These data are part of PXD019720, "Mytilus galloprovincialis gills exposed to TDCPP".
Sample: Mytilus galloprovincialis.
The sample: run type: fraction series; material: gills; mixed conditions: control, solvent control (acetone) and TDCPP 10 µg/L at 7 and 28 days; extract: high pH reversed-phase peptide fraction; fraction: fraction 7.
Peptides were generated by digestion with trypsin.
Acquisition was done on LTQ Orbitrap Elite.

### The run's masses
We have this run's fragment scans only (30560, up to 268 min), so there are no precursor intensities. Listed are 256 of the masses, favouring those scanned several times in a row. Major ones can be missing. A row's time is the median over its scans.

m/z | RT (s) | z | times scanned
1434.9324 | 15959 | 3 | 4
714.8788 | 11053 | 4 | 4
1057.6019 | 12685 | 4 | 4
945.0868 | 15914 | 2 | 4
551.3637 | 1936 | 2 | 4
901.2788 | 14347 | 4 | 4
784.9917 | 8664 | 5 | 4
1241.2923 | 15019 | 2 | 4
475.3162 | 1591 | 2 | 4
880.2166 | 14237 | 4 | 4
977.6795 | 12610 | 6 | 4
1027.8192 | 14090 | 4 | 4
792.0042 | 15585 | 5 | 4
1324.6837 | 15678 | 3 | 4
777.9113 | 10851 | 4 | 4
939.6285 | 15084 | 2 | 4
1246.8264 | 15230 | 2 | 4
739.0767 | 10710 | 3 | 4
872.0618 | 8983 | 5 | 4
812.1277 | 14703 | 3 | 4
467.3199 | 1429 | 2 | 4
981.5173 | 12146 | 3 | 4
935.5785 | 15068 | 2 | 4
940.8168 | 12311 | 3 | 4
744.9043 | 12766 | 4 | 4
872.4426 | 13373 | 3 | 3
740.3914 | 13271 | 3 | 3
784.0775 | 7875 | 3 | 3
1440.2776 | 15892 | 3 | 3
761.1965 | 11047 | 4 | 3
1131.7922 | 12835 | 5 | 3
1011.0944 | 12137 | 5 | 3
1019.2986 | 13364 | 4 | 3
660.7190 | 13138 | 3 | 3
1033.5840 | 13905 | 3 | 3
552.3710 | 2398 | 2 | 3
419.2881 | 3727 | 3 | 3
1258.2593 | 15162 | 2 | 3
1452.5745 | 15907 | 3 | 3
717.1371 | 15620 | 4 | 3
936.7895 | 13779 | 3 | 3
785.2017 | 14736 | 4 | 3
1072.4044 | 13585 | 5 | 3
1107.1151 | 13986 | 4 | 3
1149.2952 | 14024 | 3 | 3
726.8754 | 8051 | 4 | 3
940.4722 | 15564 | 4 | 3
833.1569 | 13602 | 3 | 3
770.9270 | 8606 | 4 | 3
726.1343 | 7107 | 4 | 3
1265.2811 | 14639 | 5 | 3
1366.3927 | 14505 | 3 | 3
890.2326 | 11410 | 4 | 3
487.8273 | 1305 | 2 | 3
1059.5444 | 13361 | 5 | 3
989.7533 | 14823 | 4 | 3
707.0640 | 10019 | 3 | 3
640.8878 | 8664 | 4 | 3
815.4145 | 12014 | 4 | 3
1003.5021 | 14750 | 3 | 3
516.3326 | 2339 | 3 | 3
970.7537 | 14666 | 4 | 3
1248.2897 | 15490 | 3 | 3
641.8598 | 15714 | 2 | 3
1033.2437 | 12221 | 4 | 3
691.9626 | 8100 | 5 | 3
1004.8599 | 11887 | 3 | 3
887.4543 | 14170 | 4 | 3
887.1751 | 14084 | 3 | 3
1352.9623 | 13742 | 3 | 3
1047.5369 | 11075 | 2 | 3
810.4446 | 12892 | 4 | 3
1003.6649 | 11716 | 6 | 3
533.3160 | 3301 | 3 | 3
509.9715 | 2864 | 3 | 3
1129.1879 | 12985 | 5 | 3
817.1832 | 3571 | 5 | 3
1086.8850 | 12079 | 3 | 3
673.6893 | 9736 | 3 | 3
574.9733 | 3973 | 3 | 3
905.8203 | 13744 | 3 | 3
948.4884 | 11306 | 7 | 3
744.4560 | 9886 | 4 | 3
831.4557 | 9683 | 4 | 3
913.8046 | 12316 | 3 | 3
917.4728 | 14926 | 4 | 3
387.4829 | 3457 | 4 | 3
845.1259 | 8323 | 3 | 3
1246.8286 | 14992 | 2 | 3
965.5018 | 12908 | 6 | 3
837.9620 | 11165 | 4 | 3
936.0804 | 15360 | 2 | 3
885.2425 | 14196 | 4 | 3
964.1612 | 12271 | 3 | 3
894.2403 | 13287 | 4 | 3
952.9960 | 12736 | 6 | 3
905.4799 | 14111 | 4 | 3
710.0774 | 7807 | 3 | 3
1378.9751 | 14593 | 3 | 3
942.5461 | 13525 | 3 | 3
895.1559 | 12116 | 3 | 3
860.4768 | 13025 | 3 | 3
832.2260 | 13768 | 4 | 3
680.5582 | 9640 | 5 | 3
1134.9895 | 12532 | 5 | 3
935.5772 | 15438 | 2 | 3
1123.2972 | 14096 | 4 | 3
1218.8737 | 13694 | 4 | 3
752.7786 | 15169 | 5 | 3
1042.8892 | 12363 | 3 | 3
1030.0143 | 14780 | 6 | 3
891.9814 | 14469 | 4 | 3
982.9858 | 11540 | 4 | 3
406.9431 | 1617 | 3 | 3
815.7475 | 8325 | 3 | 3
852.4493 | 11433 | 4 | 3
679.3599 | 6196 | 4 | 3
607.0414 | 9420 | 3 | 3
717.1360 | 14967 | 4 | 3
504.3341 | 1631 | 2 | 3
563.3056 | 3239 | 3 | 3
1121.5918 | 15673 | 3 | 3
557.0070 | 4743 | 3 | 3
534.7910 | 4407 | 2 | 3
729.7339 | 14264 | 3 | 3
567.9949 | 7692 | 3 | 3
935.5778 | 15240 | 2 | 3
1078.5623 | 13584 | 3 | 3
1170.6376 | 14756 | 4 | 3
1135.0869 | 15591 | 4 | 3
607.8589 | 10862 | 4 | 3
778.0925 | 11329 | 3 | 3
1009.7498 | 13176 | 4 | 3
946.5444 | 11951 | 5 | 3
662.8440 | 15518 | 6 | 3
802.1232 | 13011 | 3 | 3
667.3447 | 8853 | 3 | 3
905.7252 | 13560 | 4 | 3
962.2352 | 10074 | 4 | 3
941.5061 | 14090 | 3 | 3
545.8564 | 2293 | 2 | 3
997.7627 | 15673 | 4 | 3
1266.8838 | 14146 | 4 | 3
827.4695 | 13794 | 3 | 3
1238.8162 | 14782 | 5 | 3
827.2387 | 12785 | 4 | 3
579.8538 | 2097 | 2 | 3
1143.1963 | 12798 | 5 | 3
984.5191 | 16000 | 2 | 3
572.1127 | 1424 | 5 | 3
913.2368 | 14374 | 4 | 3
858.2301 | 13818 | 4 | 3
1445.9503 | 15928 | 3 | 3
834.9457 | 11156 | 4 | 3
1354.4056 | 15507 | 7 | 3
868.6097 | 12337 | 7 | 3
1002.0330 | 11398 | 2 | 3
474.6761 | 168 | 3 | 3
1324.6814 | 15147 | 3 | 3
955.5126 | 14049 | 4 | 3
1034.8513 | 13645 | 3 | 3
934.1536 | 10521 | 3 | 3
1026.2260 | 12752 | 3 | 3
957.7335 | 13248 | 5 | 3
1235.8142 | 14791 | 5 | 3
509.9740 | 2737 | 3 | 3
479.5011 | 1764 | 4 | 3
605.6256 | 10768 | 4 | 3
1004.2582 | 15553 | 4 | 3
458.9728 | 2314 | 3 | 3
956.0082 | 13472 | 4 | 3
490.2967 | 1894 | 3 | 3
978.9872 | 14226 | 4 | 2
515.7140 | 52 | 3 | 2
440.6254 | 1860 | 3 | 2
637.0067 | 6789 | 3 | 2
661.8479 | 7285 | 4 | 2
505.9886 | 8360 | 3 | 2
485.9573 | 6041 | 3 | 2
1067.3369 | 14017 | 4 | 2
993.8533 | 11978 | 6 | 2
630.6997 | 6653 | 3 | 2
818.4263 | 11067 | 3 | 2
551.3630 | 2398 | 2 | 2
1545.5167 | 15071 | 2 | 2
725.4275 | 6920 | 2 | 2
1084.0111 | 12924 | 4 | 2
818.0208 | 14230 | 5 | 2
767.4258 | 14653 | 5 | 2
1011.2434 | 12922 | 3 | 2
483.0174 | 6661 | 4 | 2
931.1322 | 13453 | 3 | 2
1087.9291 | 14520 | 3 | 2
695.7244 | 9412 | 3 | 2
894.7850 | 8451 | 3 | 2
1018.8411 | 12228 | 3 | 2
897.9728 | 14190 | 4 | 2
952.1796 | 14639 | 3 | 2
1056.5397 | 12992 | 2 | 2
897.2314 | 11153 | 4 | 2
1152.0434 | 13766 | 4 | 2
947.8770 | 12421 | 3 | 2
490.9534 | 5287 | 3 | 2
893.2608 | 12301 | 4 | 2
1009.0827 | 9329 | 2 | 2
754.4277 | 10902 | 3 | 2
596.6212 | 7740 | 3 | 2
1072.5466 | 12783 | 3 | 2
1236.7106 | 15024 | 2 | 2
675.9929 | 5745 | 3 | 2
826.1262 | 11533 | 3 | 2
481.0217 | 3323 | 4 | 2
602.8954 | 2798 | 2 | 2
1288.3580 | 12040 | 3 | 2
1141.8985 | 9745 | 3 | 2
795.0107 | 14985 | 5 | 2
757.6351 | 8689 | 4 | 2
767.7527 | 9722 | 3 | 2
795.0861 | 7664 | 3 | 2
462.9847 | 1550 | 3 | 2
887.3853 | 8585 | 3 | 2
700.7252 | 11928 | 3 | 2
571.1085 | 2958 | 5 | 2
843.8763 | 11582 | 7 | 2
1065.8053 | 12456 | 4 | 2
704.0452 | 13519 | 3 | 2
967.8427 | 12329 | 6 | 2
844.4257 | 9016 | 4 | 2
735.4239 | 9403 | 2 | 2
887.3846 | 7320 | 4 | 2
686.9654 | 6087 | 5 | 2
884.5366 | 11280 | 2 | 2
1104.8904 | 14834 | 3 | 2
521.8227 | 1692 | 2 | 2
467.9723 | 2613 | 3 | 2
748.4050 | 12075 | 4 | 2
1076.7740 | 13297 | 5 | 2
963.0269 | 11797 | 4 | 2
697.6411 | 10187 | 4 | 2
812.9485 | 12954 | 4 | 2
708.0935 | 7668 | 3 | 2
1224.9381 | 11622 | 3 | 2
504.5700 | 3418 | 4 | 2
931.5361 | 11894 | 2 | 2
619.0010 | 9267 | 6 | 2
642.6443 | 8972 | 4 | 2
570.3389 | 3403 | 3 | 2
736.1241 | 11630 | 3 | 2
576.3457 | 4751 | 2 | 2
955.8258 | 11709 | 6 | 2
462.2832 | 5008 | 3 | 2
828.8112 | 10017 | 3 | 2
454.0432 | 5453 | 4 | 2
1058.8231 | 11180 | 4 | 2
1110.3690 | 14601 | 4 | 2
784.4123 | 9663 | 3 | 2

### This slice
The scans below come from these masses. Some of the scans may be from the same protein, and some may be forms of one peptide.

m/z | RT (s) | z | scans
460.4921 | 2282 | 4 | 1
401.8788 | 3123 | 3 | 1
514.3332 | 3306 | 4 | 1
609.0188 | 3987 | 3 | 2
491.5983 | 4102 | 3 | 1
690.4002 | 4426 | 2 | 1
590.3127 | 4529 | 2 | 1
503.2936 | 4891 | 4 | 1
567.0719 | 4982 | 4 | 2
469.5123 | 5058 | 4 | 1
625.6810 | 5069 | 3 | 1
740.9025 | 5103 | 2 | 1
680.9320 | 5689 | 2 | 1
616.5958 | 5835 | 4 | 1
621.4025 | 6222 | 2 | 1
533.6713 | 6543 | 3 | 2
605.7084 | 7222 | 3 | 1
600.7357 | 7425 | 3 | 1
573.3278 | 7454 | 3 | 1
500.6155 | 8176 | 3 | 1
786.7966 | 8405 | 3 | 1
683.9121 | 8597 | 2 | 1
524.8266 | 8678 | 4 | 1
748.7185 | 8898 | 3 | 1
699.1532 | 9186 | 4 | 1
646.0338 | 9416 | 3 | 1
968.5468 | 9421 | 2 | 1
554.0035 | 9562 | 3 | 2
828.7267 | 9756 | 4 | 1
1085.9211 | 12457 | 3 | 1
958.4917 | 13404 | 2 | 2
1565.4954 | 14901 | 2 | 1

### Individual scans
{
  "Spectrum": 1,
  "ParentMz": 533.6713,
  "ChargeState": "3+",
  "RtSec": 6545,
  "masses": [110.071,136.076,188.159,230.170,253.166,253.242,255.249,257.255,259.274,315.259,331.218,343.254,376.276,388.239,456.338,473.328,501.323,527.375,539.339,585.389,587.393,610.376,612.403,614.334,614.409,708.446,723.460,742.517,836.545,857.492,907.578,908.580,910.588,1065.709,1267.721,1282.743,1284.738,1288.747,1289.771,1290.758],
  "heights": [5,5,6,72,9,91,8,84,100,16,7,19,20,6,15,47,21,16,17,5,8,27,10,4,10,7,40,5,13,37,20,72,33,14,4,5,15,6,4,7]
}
Peptide: [+229.1629]-TGILQDIRPK[+229.1629]
Posterior probability: 99%
Source protein: Uncharacterized protein (MGAL_10B091031, A0A8B6BW23)
Marked peaks: 230.170 intact tag, 331.218 b1, 376.276 y1, 388.239 b2, 473.328 y2, 501.323 b3, 612.403 y3-NH3, 614.409 b4, 742.517 y4, 857.492 b6

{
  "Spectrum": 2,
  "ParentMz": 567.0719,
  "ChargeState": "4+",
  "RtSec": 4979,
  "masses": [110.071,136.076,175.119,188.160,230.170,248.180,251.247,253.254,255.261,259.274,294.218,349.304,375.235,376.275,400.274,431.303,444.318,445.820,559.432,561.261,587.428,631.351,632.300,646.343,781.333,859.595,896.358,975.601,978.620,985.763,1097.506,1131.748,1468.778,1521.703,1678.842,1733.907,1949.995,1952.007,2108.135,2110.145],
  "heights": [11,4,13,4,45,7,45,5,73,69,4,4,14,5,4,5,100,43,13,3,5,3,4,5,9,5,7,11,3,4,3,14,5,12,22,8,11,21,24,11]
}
Peptide: [+229.1629]-K[+229.1629]PNTIK[+229.1629]DC[+57.0215]MDVTR
Posterior probability: 90%
Source protein: Fibrinogen C-terminal domain-containing protein (MGAL_10B041705, A0A8B6FCI8)
Marked peaks: 175.119 y1, 230.170 intact tag, 294.218 b1++, 375.235 y3, 559.432 a1, 587.428 b1, 781.333 y6, 896.358 y7, 1678.842 y12

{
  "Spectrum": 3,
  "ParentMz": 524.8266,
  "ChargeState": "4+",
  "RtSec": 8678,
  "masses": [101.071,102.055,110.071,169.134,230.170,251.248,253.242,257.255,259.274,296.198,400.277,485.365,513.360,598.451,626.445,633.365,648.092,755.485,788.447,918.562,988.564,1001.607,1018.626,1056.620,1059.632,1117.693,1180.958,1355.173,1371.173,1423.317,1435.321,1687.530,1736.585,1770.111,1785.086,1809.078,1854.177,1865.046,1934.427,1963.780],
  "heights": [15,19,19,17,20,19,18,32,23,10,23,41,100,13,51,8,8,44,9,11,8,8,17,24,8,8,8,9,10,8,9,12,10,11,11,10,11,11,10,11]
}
Peptide: [+229.1629]-LGLLEQPVVIESGK[+229.1629]R
Posterior probability: 90%
Source protein: Protein DEK (MGAL_10B037649, A0A8B6DCF7)
Marked peaks: 101.071 immonium Q, 102.055 immonium E, 230.170 intact tag, 296.198 internal-PVV, 400.277 b2, 485.365 a3, 513.360 b3, 598.451 a4, 626.445 b4, 755.485 b5, 788.447 y5-NH3, 918.562 y6

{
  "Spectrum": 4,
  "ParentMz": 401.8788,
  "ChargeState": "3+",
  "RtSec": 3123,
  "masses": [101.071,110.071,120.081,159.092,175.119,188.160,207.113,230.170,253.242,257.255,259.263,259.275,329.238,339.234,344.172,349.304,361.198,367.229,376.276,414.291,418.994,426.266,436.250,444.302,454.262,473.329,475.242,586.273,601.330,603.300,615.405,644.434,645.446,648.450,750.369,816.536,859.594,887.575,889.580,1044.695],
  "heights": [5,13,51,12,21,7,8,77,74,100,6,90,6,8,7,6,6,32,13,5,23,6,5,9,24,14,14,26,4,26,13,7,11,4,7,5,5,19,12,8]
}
Peptide: [+229.1629]-HSFQNWR
Posterior probability: 99%
Source protein: E3 ubiquitin-protein ligase UBR4 (MGAL_10B022926, A0A8B6FN33)
Marked peaks: 101.071 immonium Q, 110.071 immonium H, 120.081 immonium F, 159.092 immonium W, 175.119 y1, 230.170 intact tag, 339.234 a1, 344.172 y2-NH3, 361.198 y2, 367.229 b1, 426.266 a2, 436.250 b2-H2O, 454.262 b2, 475.242 y3, 586.273 y4-NH3, 601.330 b3, 603.300 y4, 750.369 y5

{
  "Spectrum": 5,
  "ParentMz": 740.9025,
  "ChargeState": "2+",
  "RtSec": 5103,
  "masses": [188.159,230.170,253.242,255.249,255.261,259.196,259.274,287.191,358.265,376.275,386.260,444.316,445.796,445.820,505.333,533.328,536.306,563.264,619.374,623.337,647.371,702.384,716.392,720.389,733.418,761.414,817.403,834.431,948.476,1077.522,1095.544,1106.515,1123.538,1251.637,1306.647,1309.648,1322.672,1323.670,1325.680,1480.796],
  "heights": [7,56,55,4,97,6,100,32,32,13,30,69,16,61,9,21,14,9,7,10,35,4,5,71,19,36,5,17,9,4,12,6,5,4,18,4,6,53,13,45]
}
Peptide: [+229.1629]-GVFNNPSC[+57.0215]K[+229.1629]
Posterior probability: 99%
Source protein: Cathepsin L (MGAL_10B040141, A0A8B6E8W0)
Marked peaks: 230.170 intact tag, 259.196 a1, 287.191 b1, 358.265 a2, 376.275 y1, 386.260 b2, 505.333 a3, 533.328 b3, 536.306 y2, 619.374 a4, 623.337 y3, 647.371 b4, 702.384 y4-H2O, 720.389 y4, 733.418 a5, 761.414 b5, 817.403 y5-NH3, 834.431 y5, 948.476 y6, 1095.544 y7, 1480.796 precursor

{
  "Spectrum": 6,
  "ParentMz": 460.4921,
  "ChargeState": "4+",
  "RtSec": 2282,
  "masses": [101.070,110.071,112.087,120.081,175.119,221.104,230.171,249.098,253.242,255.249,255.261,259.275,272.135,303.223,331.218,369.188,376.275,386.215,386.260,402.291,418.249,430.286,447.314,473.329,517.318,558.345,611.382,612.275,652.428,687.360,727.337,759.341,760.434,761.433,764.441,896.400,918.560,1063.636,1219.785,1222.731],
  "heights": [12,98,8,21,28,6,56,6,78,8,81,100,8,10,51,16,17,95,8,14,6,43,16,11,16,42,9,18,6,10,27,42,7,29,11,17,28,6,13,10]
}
Peptide: [+229.1629]-TVQHFNRPEDPNR
Posterior probability: 99%
Source protein: Uncharacterized protein (MGAL_10B091031, A0A8B6BW23)
Marked peaks: 101.070 immonium Q, 110.071 immonium H, 112.087 immonium R-NH3, 120.081 immonium F, 175.119 y1, 230.171 intact tag, 272.135 y2-NH3, 303.223 a1, 331.218 b1, 369.188 y3-NH3, 386.215 y3, 402.291 a2, 430.286 b2, 558.345 b3, 612.275 y5-H2O, 727.337 y6

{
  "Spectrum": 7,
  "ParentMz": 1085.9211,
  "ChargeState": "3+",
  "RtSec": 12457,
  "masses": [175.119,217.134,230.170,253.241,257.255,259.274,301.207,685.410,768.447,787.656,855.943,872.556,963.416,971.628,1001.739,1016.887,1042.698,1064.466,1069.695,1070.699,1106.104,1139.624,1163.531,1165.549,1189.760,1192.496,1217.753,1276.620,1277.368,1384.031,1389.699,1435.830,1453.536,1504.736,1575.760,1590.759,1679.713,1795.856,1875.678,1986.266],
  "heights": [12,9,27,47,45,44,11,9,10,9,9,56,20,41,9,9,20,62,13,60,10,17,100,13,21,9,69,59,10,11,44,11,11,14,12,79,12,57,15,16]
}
Peptide: [+229.1629]-AVK[+229.1629]DVVFPFGFSNLIVTC[+57.0215]QEEEIR
Posterior probability: 99%
Source protein: Cilia- and flagella-associated protein 52 (MGAL_10B001366, A0A8B6F1U6)
Marked peaks: 175.119 y1, 230.170 intact tag, 301.207 b1, 872.556 b4, 963.416 y7, 971.628 b5, 1042.698 a6, 1064.466 y8, 1070.699 b6, 1163.531 y9, 1189.760 a7, 1217.753 b7, 1276.620 y10, 1389.699 y11, 1590.759 y13

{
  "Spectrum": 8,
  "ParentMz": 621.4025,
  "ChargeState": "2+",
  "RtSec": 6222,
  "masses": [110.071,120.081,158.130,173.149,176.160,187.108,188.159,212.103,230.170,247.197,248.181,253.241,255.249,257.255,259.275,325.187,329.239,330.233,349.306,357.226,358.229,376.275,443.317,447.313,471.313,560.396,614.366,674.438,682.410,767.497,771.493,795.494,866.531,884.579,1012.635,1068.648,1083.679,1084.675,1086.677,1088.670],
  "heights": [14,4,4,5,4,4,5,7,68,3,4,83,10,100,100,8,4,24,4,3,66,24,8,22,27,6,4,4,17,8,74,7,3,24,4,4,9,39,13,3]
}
Peptide: [+229.1629]-QLPNIAK[+229.1629]
Posterior probability: 99%
Source protein: Dynein axonemal assembly factor 5 TPR repeats domain-containing protein (MGAL_10B021926, A0A8B6HS34)
Marked peaks: 230.170 intact tag, 325.187 internal-LPN, 330.233 a1, 358.229 b1, 376.275 y1, 443.317 a2, 447.313 y2, 471.313 b2, 560.396 y3, 674.438 y4, 682.410 b4, 767.497 a5, 771.493 y5, 795.494 b5, 866.531 b6, 884.579 y6

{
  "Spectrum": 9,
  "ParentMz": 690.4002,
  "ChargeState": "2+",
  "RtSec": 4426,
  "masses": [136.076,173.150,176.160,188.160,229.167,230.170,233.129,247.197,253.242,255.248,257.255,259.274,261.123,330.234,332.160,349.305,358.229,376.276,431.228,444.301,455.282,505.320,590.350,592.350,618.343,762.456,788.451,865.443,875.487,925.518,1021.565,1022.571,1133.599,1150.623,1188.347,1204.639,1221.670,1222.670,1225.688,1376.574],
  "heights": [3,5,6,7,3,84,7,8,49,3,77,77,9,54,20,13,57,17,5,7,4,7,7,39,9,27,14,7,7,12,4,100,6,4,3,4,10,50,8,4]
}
Peptide: [+229.1629]-QPYAVSEK[+229.1629]
Posterior probability: 99%
Source protein: Large subunit ribosomal protein L4e (MGAL_10B017633, A0A8B6BT14)
Marked peaks: 136.076 immonium Y, 230.170 intact tag, 233.129 internal-PY-CO, 261.123 internal-PY, 330.234 a1, 332.160 internal-PYA, 358.229 b1, 376.276 y1, 431.228 internal-PYAV, 455.282 b2, 505.320 y2, 590.350 a3, 592.350 y3, 618.343 b3, 762.456 y5, 788.451 b5, 875.487 b6, 925.518 y6, 1022.571 y7

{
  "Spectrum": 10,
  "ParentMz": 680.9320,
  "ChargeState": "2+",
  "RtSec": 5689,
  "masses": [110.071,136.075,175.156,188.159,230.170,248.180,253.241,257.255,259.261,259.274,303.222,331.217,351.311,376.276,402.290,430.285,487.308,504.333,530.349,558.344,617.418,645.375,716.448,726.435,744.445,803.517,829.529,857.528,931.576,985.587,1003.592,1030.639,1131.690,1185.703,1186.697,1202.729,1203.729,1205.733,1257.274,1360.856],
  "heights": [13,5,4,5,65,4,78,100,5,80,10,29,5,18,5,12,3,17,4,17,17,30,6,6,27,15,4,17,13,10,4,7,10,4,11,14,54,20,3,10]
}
Peptide: [+229.1629]-TAVGSVLQK[+229.1629]
Posterior probability: 60%
Alternatives: [+229.1629]-TVAGSVLQK[+229.1629] - 40%
Source protein: a variant or close relative of Rieske domain-containing protein (MGAL_10B086507, A0A8B6CDT6), if the peptide is right
Marked peaks (top candidate): 230.170 intact tag, 303.222 a1, 331.217 b1, 376.276 y1, 487.308 y2-NH3, 504.333 y2, 530.349 a4, 558.344 b4, 617.418 y3, 645.375 b5, 716.448 a6, 726.435 b6-H2O, 744.445 b6, 803.517 y5, 829.529 a7, 857.528 b7, 985.587 b8, 1030.639 y8, 1360.856 precursor

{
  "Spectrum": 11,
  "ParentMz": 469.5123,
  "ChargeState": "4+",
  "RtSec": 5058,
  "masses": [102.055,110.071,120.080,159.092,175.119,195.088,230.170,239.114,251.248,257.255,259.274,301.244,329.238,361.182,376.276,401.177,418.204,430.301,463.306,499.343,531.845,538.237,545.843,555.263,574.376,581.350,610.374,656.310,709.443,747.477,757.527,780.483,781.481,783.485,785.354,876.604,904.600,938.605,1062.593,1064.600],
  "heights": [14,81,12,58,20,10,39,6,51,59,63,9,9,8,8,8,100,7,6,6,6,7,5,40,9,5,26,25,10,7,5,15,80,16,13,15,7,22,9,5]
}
Peptide: [+229.1629]-K[+229.1629]IGFWETHGGER
Posterior probability: 99%
Source protein: Cilia- and flagella-associated protein 52 (MGAL_10B001366, A0A8B6F1U6)
Marked peaks: 102.055 immonium E, 110.071 immonium H, 120.080 immonium F, 159.092 immonium W, 175.119 y1, 195.088 internal-HG, 230.170 intact tag, 239.114 internal-TH, 361.182 y3, 401.177 y4-NH3, 418.204 y4, 538.237 y5-NH3, 545.843 b5++, 555.263 y5, 656.310 y6, 757.527 b3, 785.354 y7, 876.604 a4, 904.600 b4

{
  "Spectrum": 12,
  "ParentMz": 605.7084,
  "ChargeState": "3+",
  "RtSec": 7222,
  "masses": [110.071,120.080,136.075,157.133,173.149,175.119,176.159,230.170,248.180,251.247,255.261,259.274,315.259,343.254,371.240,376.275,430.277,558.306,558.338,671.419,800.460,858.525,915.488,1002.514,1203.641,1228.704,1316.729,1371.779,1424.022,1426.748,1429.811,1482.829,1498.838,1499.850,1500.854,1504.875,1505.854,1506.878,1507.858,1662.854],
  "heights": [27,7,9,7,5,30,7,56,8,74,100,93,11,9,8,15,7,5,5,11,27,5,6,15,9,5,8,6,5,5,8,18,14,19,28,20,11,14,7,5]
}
Peptide: [+229.1629]-LLK[+229.1629]SDEIQAAIR
Posterior probability: 99%
Source protein: Large subunit ribosomal protein L4e (MGAL_10B017633, A0A8B6BT14)
Marked peaks: 175.119 y1, 230.170 intact tag, 315.259 a1, 343.254 b1, 430.277 y4, 558.338 y5, 671.419 y6, 800.460 y7, 915.488 y8, 1002.514 y9

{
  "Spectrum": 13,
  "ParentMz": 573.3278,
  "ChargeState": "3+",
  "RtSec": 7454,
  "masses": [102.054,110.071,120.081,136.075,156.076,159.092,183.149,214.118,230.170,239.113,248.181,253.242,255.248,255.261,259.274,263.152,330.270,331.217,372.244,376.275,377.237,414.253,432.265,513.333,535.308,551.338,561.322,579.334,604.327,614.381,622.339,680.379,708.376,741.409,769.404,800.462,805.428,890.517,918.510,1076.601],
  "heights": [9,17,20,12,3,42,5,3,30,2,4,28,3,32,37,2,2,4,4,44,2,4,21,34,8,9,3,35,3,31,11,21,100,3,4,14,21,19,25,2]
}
Peptide: [+229.1629]-TTFEPLWTHK[+229.1629]
Posterior probability: 99%
Source protein: OTU domain-containing protein (MGAL_10B059313, A0A8B6EVV0)
Marked peaks: 102.054 immonium E, 110.071 immonium H, 120.081 immonium F, 159.092 immonium W, 230.170 intact tag, 239.113 internal-TH, 331.217 b1, 376.275 y1, 414.253 b2-H2O, 432.265 b2, 513.333 y2, 551.338 a3, 561.322 b3-H2O, 579.334 b3, 614.381 y3, 680.379 a4, 708.376 b4, 800.462 y4, 805.428 b5, 890.517 a6, 918.510 b6

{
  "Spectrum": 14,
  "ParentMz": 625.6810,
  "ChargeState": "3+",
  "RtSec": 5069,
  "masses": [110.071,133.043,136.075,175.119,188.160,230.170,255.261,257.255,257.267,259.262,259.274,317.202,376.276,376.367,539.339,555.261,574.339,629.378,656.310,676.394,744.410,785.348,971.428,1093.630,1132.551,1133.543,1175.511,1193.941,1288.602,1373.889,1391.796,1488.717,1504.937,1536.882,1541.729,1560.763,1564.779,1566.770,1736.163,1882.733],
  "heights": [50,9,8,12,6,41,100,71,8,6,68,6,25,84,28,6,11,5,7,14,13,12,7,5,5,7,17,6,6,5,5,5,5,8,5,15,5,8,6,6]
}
The same neutral mass as scan 11, in a different charge state and at about the same time. The peaks in common include scan 11's y1, y5, y6 and y7.
Peptide: [+229.1629]-K[+229.1629]IGFWETHGGER
Posterior probability: 99%
Source protein: Cilia- and flagella-associated protein 52 (MGAL_10B001366, A0A8B6F1U6)
Marked peaks: 110.071 immonium H, 175.119 y1, 230.170 intact tag, 555.261 y5, 656.310 y6, 785.348 y7, 971.428 y8, 1175.511 y10, 1288.602 y11

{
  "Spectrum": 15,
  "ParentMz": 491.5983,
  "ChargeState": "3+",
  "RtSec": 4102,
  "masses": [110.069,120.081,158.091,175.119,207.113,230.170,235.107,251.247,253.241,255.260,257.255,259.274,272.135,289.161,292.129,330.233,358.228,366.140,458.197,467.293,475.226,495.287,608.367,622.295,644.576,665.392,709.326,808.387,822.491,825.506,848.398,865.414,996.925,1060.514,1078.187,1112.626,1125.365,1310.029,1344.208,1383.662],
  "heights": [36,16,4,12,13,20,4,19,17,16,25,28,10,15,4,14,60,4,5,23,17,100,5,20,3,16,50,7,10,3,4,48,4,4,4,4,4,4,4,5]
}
Peptide: [+229.1629]-QHLGVSFGENR
Posterior probability: 99%
Source protein: Uncharacterized protein (MGAL_10B001404, A0A8B6CXQ1)
Marked peaks: 110.069 immonium H, 120.081 immonium F, 158.091 y1-NH3, 175.119 y1, 207.113 internal-SF-CO, 230.170 intact tag, 235.107 internal-SF, 272.135 y2-NH3, 289.161 y2, 292.129 internal-SFG, 330.233 a1, 358.228 b1, 458.197 y4-NH3, 467.293 a2, 475.226 y4, 495.287 b2, 608.367 b3, 622.295 y5, 665.392 b4, 709.326 y6, 808.387 y7, 865.414 y8

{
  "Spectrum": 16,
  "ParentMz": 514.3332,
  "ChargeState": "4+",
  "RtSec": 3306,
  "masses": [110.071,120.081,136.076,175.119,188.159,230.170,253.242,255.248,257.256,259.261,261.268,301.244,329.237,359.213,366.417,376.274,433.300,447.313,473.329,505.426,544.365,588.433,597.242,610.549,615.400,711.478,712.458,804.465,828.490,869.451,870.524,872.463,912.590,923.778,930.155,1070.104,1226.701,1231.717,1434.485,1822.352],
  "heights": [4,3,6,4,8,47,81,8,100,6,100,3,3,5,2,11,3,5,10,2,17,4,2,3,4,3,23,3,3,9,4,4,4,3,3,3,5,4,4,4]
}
Peptide: [+229.1629]-ETPAK[+229.1629]K[+229.1629]PAPAK[+229.1629]
Posterior probability: 90%
Source protein: Protein DEK (MGAL_10B037649, A0A8B6DCF7)
Marked peaks: 230.170 intact tag, 359.213 b1, 376.274 y1, 447.313 y2, 544.365 y3, 615.400 y4, 712.458 y5

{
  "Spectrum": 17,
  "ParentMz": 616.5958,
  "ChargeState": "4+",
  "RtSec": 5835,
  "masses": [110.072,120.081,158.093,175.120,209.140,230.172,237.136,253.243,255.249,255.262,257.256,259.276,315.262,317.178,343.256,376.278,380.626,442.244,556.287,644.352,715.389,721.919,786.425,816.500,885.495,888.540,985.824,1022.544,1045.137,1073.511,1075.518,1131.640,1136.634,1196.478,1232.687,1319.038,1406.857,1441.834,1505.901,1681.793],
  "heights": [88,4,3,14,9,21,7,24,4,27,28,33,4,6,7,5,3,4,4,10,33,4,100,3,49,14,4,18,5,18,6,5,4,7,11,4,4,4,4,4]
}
Peptide: [+229.1629]-DK[+229.1629]NWQTPLHVAAANNAVR
Posterior probability: 90%
Source protein: Serine/threonine-protein phosphatase 6 regulatory ankyrin repeat subunit A (MGAL_10B079087, A0A8B6F7G8)
Marked peaks: 110.072 immonium H, 158.093 y1-NH3, 175.120 y1, 209.140 internal-HV-CO, 230.172 intact tag, 237.136 internal-HV, 442.244 y4-NH3, 556.287 y5-NH3, 644.352 y6, 715.389 y7, 786.425 y8, 816.500 b3, 885.495 y9, 1022.544 y10, 1136.634 b17-NH3++, 1232.687 y12, 1441.834 b8

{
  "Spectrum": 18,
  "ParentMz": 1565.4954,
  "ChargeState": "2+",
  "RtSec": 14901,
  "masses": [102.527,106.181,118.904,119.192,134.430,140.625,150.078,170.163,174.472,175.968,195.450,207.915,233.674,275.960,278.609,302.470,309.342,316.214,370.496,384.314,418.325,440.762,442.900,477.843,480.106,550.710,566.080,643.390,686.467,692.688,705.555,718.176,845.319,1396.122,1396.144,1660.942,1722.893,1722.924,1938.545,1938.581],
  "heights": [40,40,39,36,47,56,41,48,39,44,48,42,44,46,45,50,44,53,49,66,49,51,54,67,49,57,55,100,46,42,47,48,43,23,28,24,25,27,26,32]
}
Peptide: no confident match

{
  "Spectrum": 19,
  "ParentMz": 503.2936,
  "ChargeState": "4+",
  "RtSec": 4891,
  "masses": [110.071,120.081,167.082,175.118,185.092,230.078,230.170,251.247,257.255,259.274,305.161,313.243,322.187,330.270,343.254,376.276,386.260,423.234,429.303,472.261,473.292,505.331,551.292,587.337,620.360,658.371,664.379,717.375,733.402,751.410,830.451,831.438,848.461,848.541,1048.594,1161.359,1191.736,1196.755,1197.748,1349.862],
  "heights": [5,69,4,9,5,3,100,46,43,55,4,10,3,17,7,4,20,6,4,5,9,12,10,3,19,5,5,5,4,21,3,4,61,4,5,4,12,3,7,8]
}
Peptide: FK[+229.1629]DNAK[+229.1629]PSLQTFR
Posterior probability: 99%
Source protein: Cilia- and flagella-associated protein 77 (MGAL_10B044027, A0A8B6F8W6)
Marked peaks: 120.081 immonium F, 175.118 y1, 230.170 intact tag, 305.161 y2-NH3, 322.187 y2, 423.234 y3, 505.331 b2, 551.292 y4, 587.337 internal-K[+229.1629]DN, 620.360 b3, 658.371 internal-K[+229.1629]DNA, 664.379 y5, 717.375 b4-NH3, 733.402 y6-H2O, 751.410 y6, 830.451 y7-H2O, 831.438 y7-NH3, 848.461 y7

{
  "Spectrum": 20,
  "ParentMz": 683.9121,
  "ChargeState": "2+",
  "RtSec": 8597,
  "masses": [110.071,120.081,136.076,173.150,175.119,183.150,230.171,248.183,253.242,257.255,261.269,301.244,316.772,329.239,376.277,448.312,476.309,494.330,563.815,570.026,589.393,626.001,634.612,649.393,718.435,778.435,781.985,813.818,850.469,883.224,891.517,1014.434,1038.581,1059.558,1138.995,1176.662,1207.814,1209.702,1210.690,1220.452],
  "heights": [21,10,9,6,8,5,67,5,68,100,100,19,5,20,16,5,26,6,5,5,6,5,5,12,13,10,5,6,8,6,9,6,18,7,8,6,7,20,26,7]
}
Peptide: [+229.1629]-VFIEC[+57.0215]LK[+229.1629]
Posterior probability: 99%
Source protein: E3 ubiquitin-protein ligase UBR4 (MGAL_10B022926, A0A8B6FN33)
Marked peaks: 120.081 immonium F, 230.171 intact tag, 301.244 a1, 329.239 b1, 376.277 y1, 448.312 a2, 476.309 b2, 589.393 b3, 649.393 y3, 718.435 b4, 778.435 y4, 891.517 y5, 1038.581 y6

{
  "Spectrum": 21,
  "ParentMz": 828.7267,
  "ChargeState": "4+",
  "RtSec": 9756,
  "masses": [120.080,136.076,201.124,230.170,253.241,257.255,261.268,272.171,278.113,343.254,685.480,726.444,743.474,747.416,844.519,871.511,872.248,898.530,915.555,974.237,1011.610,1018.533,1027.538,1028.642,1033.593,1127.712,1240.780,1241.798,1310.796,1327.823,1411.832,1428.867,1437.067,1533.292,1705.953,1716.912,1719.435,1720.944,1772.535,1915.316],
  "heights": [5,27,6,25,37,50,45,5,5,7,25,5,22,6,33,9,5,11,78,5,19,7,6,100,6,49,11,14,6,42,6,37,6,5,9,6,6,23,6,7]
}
Peptide: [+229.1629]-IVK[+229.1629]FEDESSLNYTSLVIATGGK[+229.1629]PR
Posterior probability: 99%
Source protein: Rieske domain-containing protein (MGAL_10B086507, A0A8B6CDT6)
Marked peaks: 120.080 immonium F, 136.076 immonium Y, 201.124 internal-SL, 230.170 intact tag, 272.171 y2, 278.113 internal-NY, 343.254 b1, 726.444 y5-NH3, 743.474 y5, 747.416 b9++, 844.519 y6, 898.530 y7-NH3, 915.555 y7, 1011.610 y8-NH3, 1027.538 b14-H2O++, 1028.642 y8, 1127.712 y9, 1240.780 y10, 1310.796 y11-NH3, 1327.823 y11, 1411.832 y12-NH3, 1428.867 y12, 1720.944 b11

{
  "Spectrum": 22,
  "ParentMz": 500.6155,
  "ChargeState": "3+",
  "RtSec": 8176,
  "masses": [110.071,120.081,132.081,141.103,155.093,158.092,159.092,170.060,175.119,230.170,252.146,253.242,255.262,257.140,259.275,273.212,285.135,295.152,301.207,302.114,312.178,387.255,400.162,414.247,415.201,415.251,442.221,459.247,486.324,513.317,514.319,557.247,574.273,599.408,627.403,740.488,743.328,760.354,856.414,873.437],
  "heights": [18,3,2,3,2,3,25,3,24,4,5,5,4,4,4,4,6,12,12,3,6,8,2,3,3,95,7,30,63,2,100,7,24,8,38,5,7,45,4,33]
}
Peptide: [+229.1629]-ANVIIWDFHR
Posterior probability: 99%
Source protein: Cilia- and flagella-associated protein 52 (MGAL_10B001366, A0A8B6F1U6)
Marked peaks: 110.071 immonium H, 120.081 immonium F, 158.092 y1-NH3, 159.092 immonium W, 175.119 y1, 230.170 intact tag, 257.140 internal-FH-CO, 273.212 a1, 285.135 internal-FH, 295.152 y2-NH3, 301.207 b1, 302.114 internal-WD, 312.178 y2, 387.255 a2, 400.162 internal-DFH, 415.201 internal-IWD, 415.251 b2, 442.221 y3-NH3, 459.247 y3, 486.324 a3, 514.319 b3, 557.247 y4-NH3, 574.273 y4, 599.408 a4, 627.403 b4, 740.488 b5, 743.328 y5-NH3, 760.354 y5, 856.414 y6-NH3, 873.437 y6

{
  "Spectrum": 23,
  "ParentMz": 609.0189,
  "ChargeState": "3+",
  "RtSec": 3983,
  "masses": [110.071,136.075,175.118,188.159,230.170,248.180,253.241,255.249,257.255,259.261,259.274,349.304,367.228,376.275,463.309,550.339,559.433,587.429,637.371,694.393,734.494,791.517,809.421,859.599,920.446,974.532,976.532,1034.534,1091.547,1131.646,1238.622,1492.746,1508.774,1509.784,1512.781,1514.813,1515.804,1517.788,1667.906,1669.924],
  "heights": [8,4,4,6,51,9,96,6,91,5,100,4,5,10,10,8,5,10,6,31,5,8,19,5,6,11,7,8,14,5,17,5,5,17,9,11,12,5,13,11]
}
Peptide: [+229.1629]-K[+229.1629]FGPQDGSSSK[+229.1629]
Posterior probability: 99%
Source protein: Uncharacterized protein (MGAL_10B005756, A0A8B6H8R6)
Marked peaks: 230.170 intact tag, 376.275 y1, 463.309 y2, 550.339 y3, 559.433 a1, 587.429 b1, 637.371 y4, 694.393 y5, 734.494 b2, 791.517 b3, 809.421 y6, 920.446 y7-NH3, 1034.534 y8, 1091.547 y9, 1131.646 b6, 1238.622 y10

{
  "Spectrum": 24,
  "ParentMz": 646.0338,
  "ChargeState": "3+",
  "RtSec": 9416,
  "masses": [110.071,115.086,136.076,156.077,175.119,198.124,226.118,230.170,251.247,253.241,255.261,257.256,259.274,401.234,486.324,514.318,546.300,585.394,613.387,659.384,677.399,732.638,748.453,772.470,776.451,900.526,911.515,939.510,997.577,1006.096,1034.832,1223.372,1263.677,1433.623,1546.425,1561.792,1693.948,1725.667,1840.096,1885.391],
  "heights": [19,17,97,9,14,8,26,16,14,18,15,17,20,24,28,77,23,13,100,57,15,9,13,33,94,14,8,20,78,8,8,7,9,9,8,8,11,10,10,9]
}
Peptide: [+229.1629]-GNIVYYPQIISVANR
Posterior probability: 99%
Source protein: Isochorismatase-like domain-containing protein (MGAL_10B061133, A0A8B6F7A2)
Marked peaks: 136.076 immonium Y, 175.119 y1, 198.124 internal-PQ-CO, 226.118 internal-PQ, 230.170 intact tag, 401.234 b2, 486.324 a3, 514.318 b3, 546.300 y5, 585.394 a4, 613.387 b4, 659.384 y6, 748.453 a5, 772.470 y7, 776.451 b5, 900.526 y8, 911.515 a6, 939.510 b6, 997.577 y9

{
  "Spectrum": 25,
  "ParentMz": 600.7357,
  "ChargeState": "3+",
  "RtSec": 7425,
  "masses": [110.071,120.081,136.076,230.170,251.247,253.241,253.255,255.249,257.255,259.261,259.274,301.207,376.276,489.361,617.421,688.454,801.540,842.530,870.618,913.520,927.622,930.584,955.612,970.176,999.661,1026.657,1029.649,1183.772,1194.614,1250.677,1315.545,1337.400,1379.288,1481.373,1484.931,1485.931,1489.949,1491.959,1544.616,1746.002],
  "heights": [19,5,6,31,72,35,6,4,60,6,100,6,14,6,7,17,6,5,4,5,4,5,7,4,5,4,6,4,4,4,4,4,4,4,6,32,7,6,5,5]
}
Peptide: [+229.1629]-ALK[+229.1629]VEIAQIK[+229.1629]
Posterior probability: 90%
Source protein: C1q domain-containing protein (MGAL_10B077345, A0A8B6E1C7)
Marked peaks: 230.170 intact tag, 301.207 b1, 376.276 y1, 489.361 y2, 617.421 y3, 688.454 y4, 801.540 y5, 870.618 b4, 930.584 y6, 999.661 b5, 1029.649 y7, 1183.772 b7

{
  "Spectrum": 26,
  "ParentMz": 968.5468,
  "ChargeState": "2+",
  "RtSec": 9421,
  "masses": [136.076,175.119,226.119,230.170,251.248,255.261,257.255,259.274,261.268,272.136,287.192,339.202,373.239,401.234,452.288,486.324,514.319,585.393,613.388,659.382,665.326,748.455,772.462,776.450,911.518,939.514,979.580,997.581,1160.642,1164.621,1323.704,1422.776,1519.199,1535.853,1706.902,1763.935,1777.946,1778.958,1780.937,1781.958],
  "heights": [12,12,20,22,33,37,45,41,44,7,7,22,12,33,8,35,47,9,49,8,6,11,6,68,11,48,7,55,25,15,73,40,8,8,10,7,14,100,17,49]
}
The same neutral mass as scan 24, at another charge and at about the same time. The peaks in common include scan 24's b3, b4, b5, b6, y1, y6, y7 and y9.
Peptide: [+229.1629]-GNIVYYPQIISVANR
Posterior probability: 99%
Source protein: Isochorismatase-like domain-containing protein (MGAL_10B061133, A0A8B6F7A2)
Marked peaks: 136.076 immonium Y, 175.119 y1, 226.119 internal-PQ, 230.170 intact tag, 272.136 y2-NH3, 287.192 b1, 339.202 internal-PQI, 373.239 a2, 401.234 b2, 452.288 internal-PQII, 486.324 a3, 514.319 b3, 585.393 a4, 613.388 b4, 659.382 y6, 748.455 a5, 772.462 y7, 776.450 b5, 911.518 a6, 939.514 b6, 997.581 y9, 1160.642 y10, 1164.621 b8, 1323.704 y11, 1422.776 y12, 1535.853 y13

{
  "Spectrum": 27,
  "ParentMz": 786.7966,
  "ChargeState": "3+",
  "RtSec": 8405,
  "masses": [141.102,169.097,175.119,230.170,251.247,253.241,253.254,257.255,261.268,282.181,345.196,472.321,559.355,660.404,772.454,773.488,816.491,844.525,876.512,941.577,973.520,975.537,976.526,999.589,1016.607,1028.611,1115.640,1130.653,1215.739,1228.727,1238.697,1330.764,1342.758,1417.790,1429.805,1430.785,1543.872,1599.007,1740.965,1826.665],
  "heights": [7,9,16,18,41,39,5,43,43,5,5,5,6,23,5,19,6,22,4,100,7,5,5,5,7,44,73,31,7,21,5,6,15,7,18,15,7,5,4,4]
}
Peptide: [+229.1629]-DK[+229.1629]NLSNLSSPAITSIALR
Posterior probability: 99%
Source protein: Cilia- and flagella-associated protein 52 (MGAL_10B001366, A0A8B6F1U6)
Marked peaks: 141.102 internal-PA-CO, 169.097 internal-PA, 175.119 y1, 230.170 intact tag, 282.181 internal-PAI, 345.196 b1, 472.321 y4, 559.355 y5, 660.404 y6, 773.488 y7, 816.491 b3, 844.525 y8, 941.577 y9, 999.589 b5-NH3, 1016.607 b5, 1028.611 y10, 1115.640 y11, 1130.653 b6, 1228.727 y12, 1330.764 b8, 1342.758 y13, 1417.790 b9, 1429.805 y14

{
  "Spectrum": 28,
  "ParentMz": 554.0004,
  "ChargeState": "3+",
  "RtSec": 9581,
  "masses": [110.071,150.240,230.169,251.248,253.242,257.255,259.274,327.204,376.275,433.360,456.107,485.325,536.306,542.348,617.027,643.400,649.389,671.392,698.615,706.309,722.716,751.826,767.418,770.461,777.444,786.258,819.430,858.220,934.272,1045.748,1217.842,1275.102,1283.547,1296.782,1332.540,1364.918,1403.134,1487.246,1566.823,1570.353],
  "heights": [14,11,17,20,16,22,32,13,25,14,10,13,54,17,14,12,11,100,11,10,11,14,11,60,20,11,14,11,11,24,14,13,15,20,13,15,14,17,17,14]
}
Peptide: [+229.1629]-IAAGEVLGALC[+57.0215]K[+229.1629]
Posterior probability: 99%
Source protein: Dynein axonemal assembly factor 5 TPR repeats domain-containing protein (MGAL_10B021926, A0A8B6HS34)
Marked peaks: 230.169 intact tag, 376.275 y1, 485.325 b3, 536.306 y2, 542.348 b4, 643.400 a5, 649.389 y3, 671.392 b5, 770.461 b6, 777.444 y5

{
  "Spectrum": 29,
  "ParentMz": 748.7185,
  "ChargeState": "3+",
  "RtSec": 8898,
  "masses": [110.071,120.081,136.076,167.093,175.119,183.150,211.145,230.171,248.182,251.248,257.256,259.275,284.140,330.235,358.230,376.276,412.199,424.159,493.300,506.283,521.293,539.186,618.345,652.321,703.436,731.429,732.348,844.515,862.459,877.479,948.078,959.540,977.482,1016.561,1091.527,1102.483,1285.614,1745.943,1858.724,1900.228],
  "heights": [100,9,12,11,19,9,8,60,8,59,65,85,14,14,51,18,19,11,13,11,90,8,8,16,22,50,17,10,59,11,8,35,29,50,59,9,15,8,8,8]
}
Peptide: [+229.1629]-QYPLIDGHNDLPWQYR
Posterior probability: 99%
Source protein: Dipeptidase (MGAL_10B022806, A0A8B6DQE9)
Marked peaks: 110.071 immonium H, 136.076 immonium Y, 175.119 y1, 183.150 internal-PL-CO, 211.145 internal-PL, 230.171 intact tag, 284.140 internal-PW, 330.235 a1, 358.230 b1, 412.199 internal-PWQ, 424.159 internal-DGHN, 493.300 a2, 521.293 b2, 618.345 b3, 652.321 y4, 703.436 a4, 731.429 b4, 732.348 y5-NH3, 844.515 b5, 862.459 y6, 959.540 b6, 977.482 y7, 1016.561 b7, 1091.527 y8, 1285.614 y10

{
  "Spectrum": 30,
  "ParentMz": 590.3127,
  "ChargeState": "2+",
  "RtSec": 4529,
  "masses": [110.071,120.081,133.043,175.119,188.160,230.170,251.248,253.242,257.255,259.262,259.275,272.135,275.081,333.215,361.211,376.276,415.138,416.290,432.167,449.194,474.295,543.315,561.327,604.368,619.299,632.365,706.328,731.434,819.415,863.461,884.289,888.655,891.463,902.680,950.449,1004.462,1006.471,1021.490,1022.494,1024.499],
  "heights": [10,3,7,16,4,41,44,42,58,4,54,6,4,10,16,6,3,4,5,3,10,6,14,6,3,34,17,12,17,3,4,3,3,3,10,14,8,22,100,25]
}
Peptide: [+229.1629]-MISAVC[+57.0215]NR
Posterior probability: 99%
Source protein: NadR/Ttd14 AAA domain-containing protein (MGAL_10B039210, A0A8B6DBP9)
Marked peaks: 133.043 immonium C(cam), 175.119 y1, 230.170 intact tag, 272.135 y2-NH3, 333.215 a1, 361.211 b1, 432.167 y3-NH3, 449.194 y3, 474.295 b2, 543.315 b3-H2O, 561.327 b3, 604.368 a4, 619.299 y5, 632.365 b4, 706.328 y6, 731.434 b5, 819.415 y7, 891.463 b6

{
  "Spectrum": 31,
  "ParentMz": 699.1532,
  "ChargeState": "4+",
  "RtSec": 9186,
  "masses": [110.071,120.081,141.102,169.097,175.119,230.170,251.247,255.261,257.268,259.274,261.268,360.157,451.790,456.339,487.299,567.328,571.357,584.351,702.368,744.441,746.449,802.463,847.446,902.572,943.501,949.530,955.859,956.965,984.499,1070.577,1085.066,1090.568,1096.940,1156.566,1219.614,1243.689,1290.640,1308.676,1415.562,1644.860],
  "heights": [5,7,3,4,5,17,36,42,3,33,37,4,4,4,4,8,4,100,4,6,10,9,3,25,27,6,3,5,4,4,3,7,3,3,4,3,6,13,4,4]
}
Peptide: [+229.1629]-K[+229.1629]VTDPFK[+229.1629]AEFPFDPAIQR
Posterior probability: 90%
Source protein: NADH dehydrogenase [ubiquinone] 1 beta subcomplex subunit 4 (MGAL_10B013006, A0A8B6D1E5)
Marked peaks: 120.081 immonium F, 141.102 internal-PA-CO, 169.097 internal-PA, 175.119 y1, 230.170 intact tag, 360.157 internal-DPF, 451.790 b4++, 487.299 y4, 567.328 y5-NH3, 584.351 y5, 802.463 internal-PFK[+229.1629]AE, 902.572 b4, 943.501 y8, 949.530 internal-PFK[+229.1629]AEF, 1090.568 y9, 1219.614 y10, 1290.640 y11

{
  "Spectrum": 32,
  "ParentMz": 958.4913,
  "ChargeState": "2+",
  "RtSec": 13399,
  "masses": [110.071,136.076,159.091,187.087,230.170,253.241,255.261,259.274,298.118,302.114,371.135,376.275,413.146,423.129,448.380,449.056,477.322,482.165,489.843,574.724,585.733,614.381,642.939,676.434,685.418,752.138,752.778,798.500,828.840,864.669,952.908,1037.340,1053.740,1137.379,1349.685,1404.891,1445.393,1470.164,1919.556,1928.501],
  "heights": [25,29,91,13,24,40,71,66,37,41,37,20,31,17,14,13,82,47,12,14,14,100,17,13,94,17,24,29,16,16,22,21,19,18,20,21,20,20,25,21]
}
Peptide: none found

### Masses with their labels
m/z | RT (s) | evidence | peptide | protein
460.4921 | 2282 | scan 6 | [+229.1629]-TVQHFNRPEDPNR | Uncharacterized protein (A0A8B6BW23)
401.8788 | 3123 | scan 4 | [+229.1629]-HSFQNWR | E3 ubiquitin-protein ligase UBR4 (A0A8B6FN33)
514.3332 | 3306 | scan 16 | [+229.1629]-ETPAK[+229.1629]K[+229.1629]PAPAK[+229.1629] | Protein DEK (A0A8B6DCF7)
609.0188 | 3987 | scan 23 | [+229.1629]-K[+229.1629]FGPQDGSSSK[+229.1629] | Uncharacterized protein (A0A8B6H8R6)
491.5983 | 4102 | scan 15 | [+229.1629]-QHLGVSFGENR | Uncharacterized protein (A0A8B6CXQ1)
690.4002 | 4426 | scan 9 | [+229.1629]-QPYAVSEK[+229.1629] | Large subunit ribosomal protein L4e (A0A8B6BT14)
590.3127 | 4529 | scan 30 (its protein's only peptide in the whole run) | [+229.1629]-MISAVC[+57.0215]NR | NadR/Ttd14 AAA domain-containing protein (A0A8B6DBP9) (rests on one peptide)
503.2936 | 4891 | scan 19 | FK[+229.1629]DNAK[+229.1629]PSLQTFR | Cilia- and flagella-associated protein 77 (A0A8B6F8W6)
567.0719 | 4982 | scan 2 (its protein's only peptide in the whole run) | [+229.1629]-K[+229.1629]PNTIK[+229.1629]DC[+57.0215]MDVTR | Fibrinogen C-terminal domain-containing protein (A0A8B6FCI8) (rests on one peptide)
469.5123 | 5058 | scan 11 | [+229.1629]-K[+229.1629]IGFWETHGGER | Cilia- and flagella-associated protein 52 (A0A8B6F1U6)
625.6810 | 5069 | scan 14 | [+229.1629]-K[+229.1629]IGFWETHGGER | Cilia- and flagella-associated protein 52 (A0A8B6F1U6)
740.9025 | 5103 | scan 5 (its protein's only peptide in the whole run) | [+229.1629]-GVFNNPSC[+57.0215]K[+229.1629] | Cathepsin L (A0A8B6E8W0) (rests on one peptide)
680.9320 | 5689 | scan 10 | [+229.1629]-TAVGSVLQK[+229.1629] (uncertain) | a variant or close relative of Rieske domain-containing protein (A0A8B6CDT6), if the peptide is right
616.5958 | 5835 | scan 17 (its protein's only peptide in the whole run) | [+229.1629]-DK[+229.1629]NWQTPLHVAAANNAVR | Serine/threonine-protein phosphatase 6 regulatory ankyrin repeat subunit A (A0A8B6F7G8) (rests on one peptide)
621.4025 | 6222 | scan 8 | [+229.1629]-QLPNIAK[+229.1629] | Dynein axonemal assembly factor 5 TPR repeats domain-containing protein (A0A8B6HS34)
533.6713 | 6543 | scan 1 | [+229.1629]-TGILQDIRPK[+229.1629] | Uncharacterized protein (A0A8B6BW23)
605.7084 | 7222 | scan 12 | [+229.1629]-LLK[+229.1629]SDEIQAAIR | Large subunit ribosomal protein L4e (A0A8B6BT14)
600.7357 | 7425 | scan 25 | [+229.1629]-ALK[+229.1629]VEIAQIK[+229.1629] | C1q domain-containing protein (A0A8B6E1C7)
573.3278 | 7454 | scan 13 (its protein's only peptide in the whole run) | [+229.1629]-TTFEPLWTHK[+229.1629] | OTU domain-containing protein (A0A8B6EVV0) (rests on one peptide)
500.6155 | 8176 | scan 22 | [+229.1629]-ANVIIWDFHR | Cilia- and flagella-associated protein 52 (A0A8B6F1U6)
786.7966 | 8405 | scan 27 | [+229.1629]-DK[+229.1629]NLSNLSSPAITSIALR | Cilia- and flagella-associated protein 52 (A0A8B6F1U6)
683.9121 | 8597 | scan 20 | [+229.1629]-VFIEC[+57.0215]LK[+229.1629] | E3 ubiquitin-protein ligase UBR4 (A0A8B6FN33)
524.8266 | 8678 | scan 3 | [+229.1629]-LGLLEQPVVIESGK[+229.1629]R | Protein DEK (A0A8B6DCF7)
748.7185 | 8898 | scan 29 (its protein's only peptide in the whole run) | [+229.1629]-QYPLIDGHNDLPWQYR | Dipeptidase (A0A8B6DQE9) (rests on one peptide)
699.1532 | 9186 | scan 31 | [+229.1629]-K[+229.1629]VTDPFK[+229.1629]AEFPFDPAIQR | NADH dehydrogenase [ubiquinone] 1 beta subcomplex subunit 4 (A0A8B6D1E5)
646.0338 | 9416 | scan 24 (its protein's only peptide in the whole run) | [+229.1629]-GNIVYYPQIISVANR | Isochorismatase-like domain-containing protein (A0A8B6F7A2) (rests on one peptide)
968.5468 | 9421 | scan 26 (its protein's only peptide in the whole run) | [+229.1629]-GNIVYYPQIISVANR | Isochorismatase-like domain-containing protein (A0A8B6F7A2) (rests on one peptide)
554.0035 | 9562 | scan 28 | [+229.1629]-IAAGEVLGALC[+57.0215]K[+229.1629] | Dynein axonemal assembly factor 5 TPR repeats domain-containing protein (A0A8B6HS34)
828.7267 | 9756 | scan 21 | [+229.1629]-IVK[+229.1629]FEDESSLNYTSLVIATGGK[+229.1629]PR | Rieske domain-containing protein (A0A8B6CDT6)
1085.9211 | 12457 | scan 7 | [+229.1629]-AVK[+229.1629]DVVFPFGFSNLIVTC[+57.0215]QEEEIR | Cilia- and flagella-associated protein 52 (A0A8B6F1U6)
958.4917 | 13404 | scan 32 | not assigned | -
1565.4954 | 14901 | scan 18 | not assigned | -

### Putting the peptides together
- Scans 1 and 6: 2 peptides of Uncharacterized protein (MGAL_10B091031, A0A8B6BW23). These scans cover residues 109-121 and 171-180 of its 247 residues.
- Scans 3 and 16: 2 peptides of Protein DEK (MGAL_10B037649, A0A8B6DCF7). These scans cover residues 125-139 and 367-377 of its 473 residues.
- Scans 4 and 20: 2 peptides of E3 ubiquitin-protein ligase UBR4 (MGAL_10B022926, A0A8B6FN33). These scans cover residues 552-558 and 3056-3062 of its 3240 residues.
- Scans 7, 11, 14, 22 and 27: 4 peptides of Cilia- and flagella-associated protein 52 (MGAL_10B001366, A0A8B6F1U6). These scans cover residues 89-98, 297-314, 376-399 and 580-591 of its 677 residues.
- Scans 8 and 28: 2 peptides of Dynein axonemal assembly factor 5 TPR repeats domain-containing protein (MGAL_10B021926, A0A8B6HS34). These scans cover residues 98-109 and 598-604 of its 677 residues.
- Scans 9 and 12: 2 peptides of Large subunit ribosomal protein L4e (MGAL_10B017633, A0A8B6BT14). These scans cover residues 418-425 and 660-671 of its 769 residues.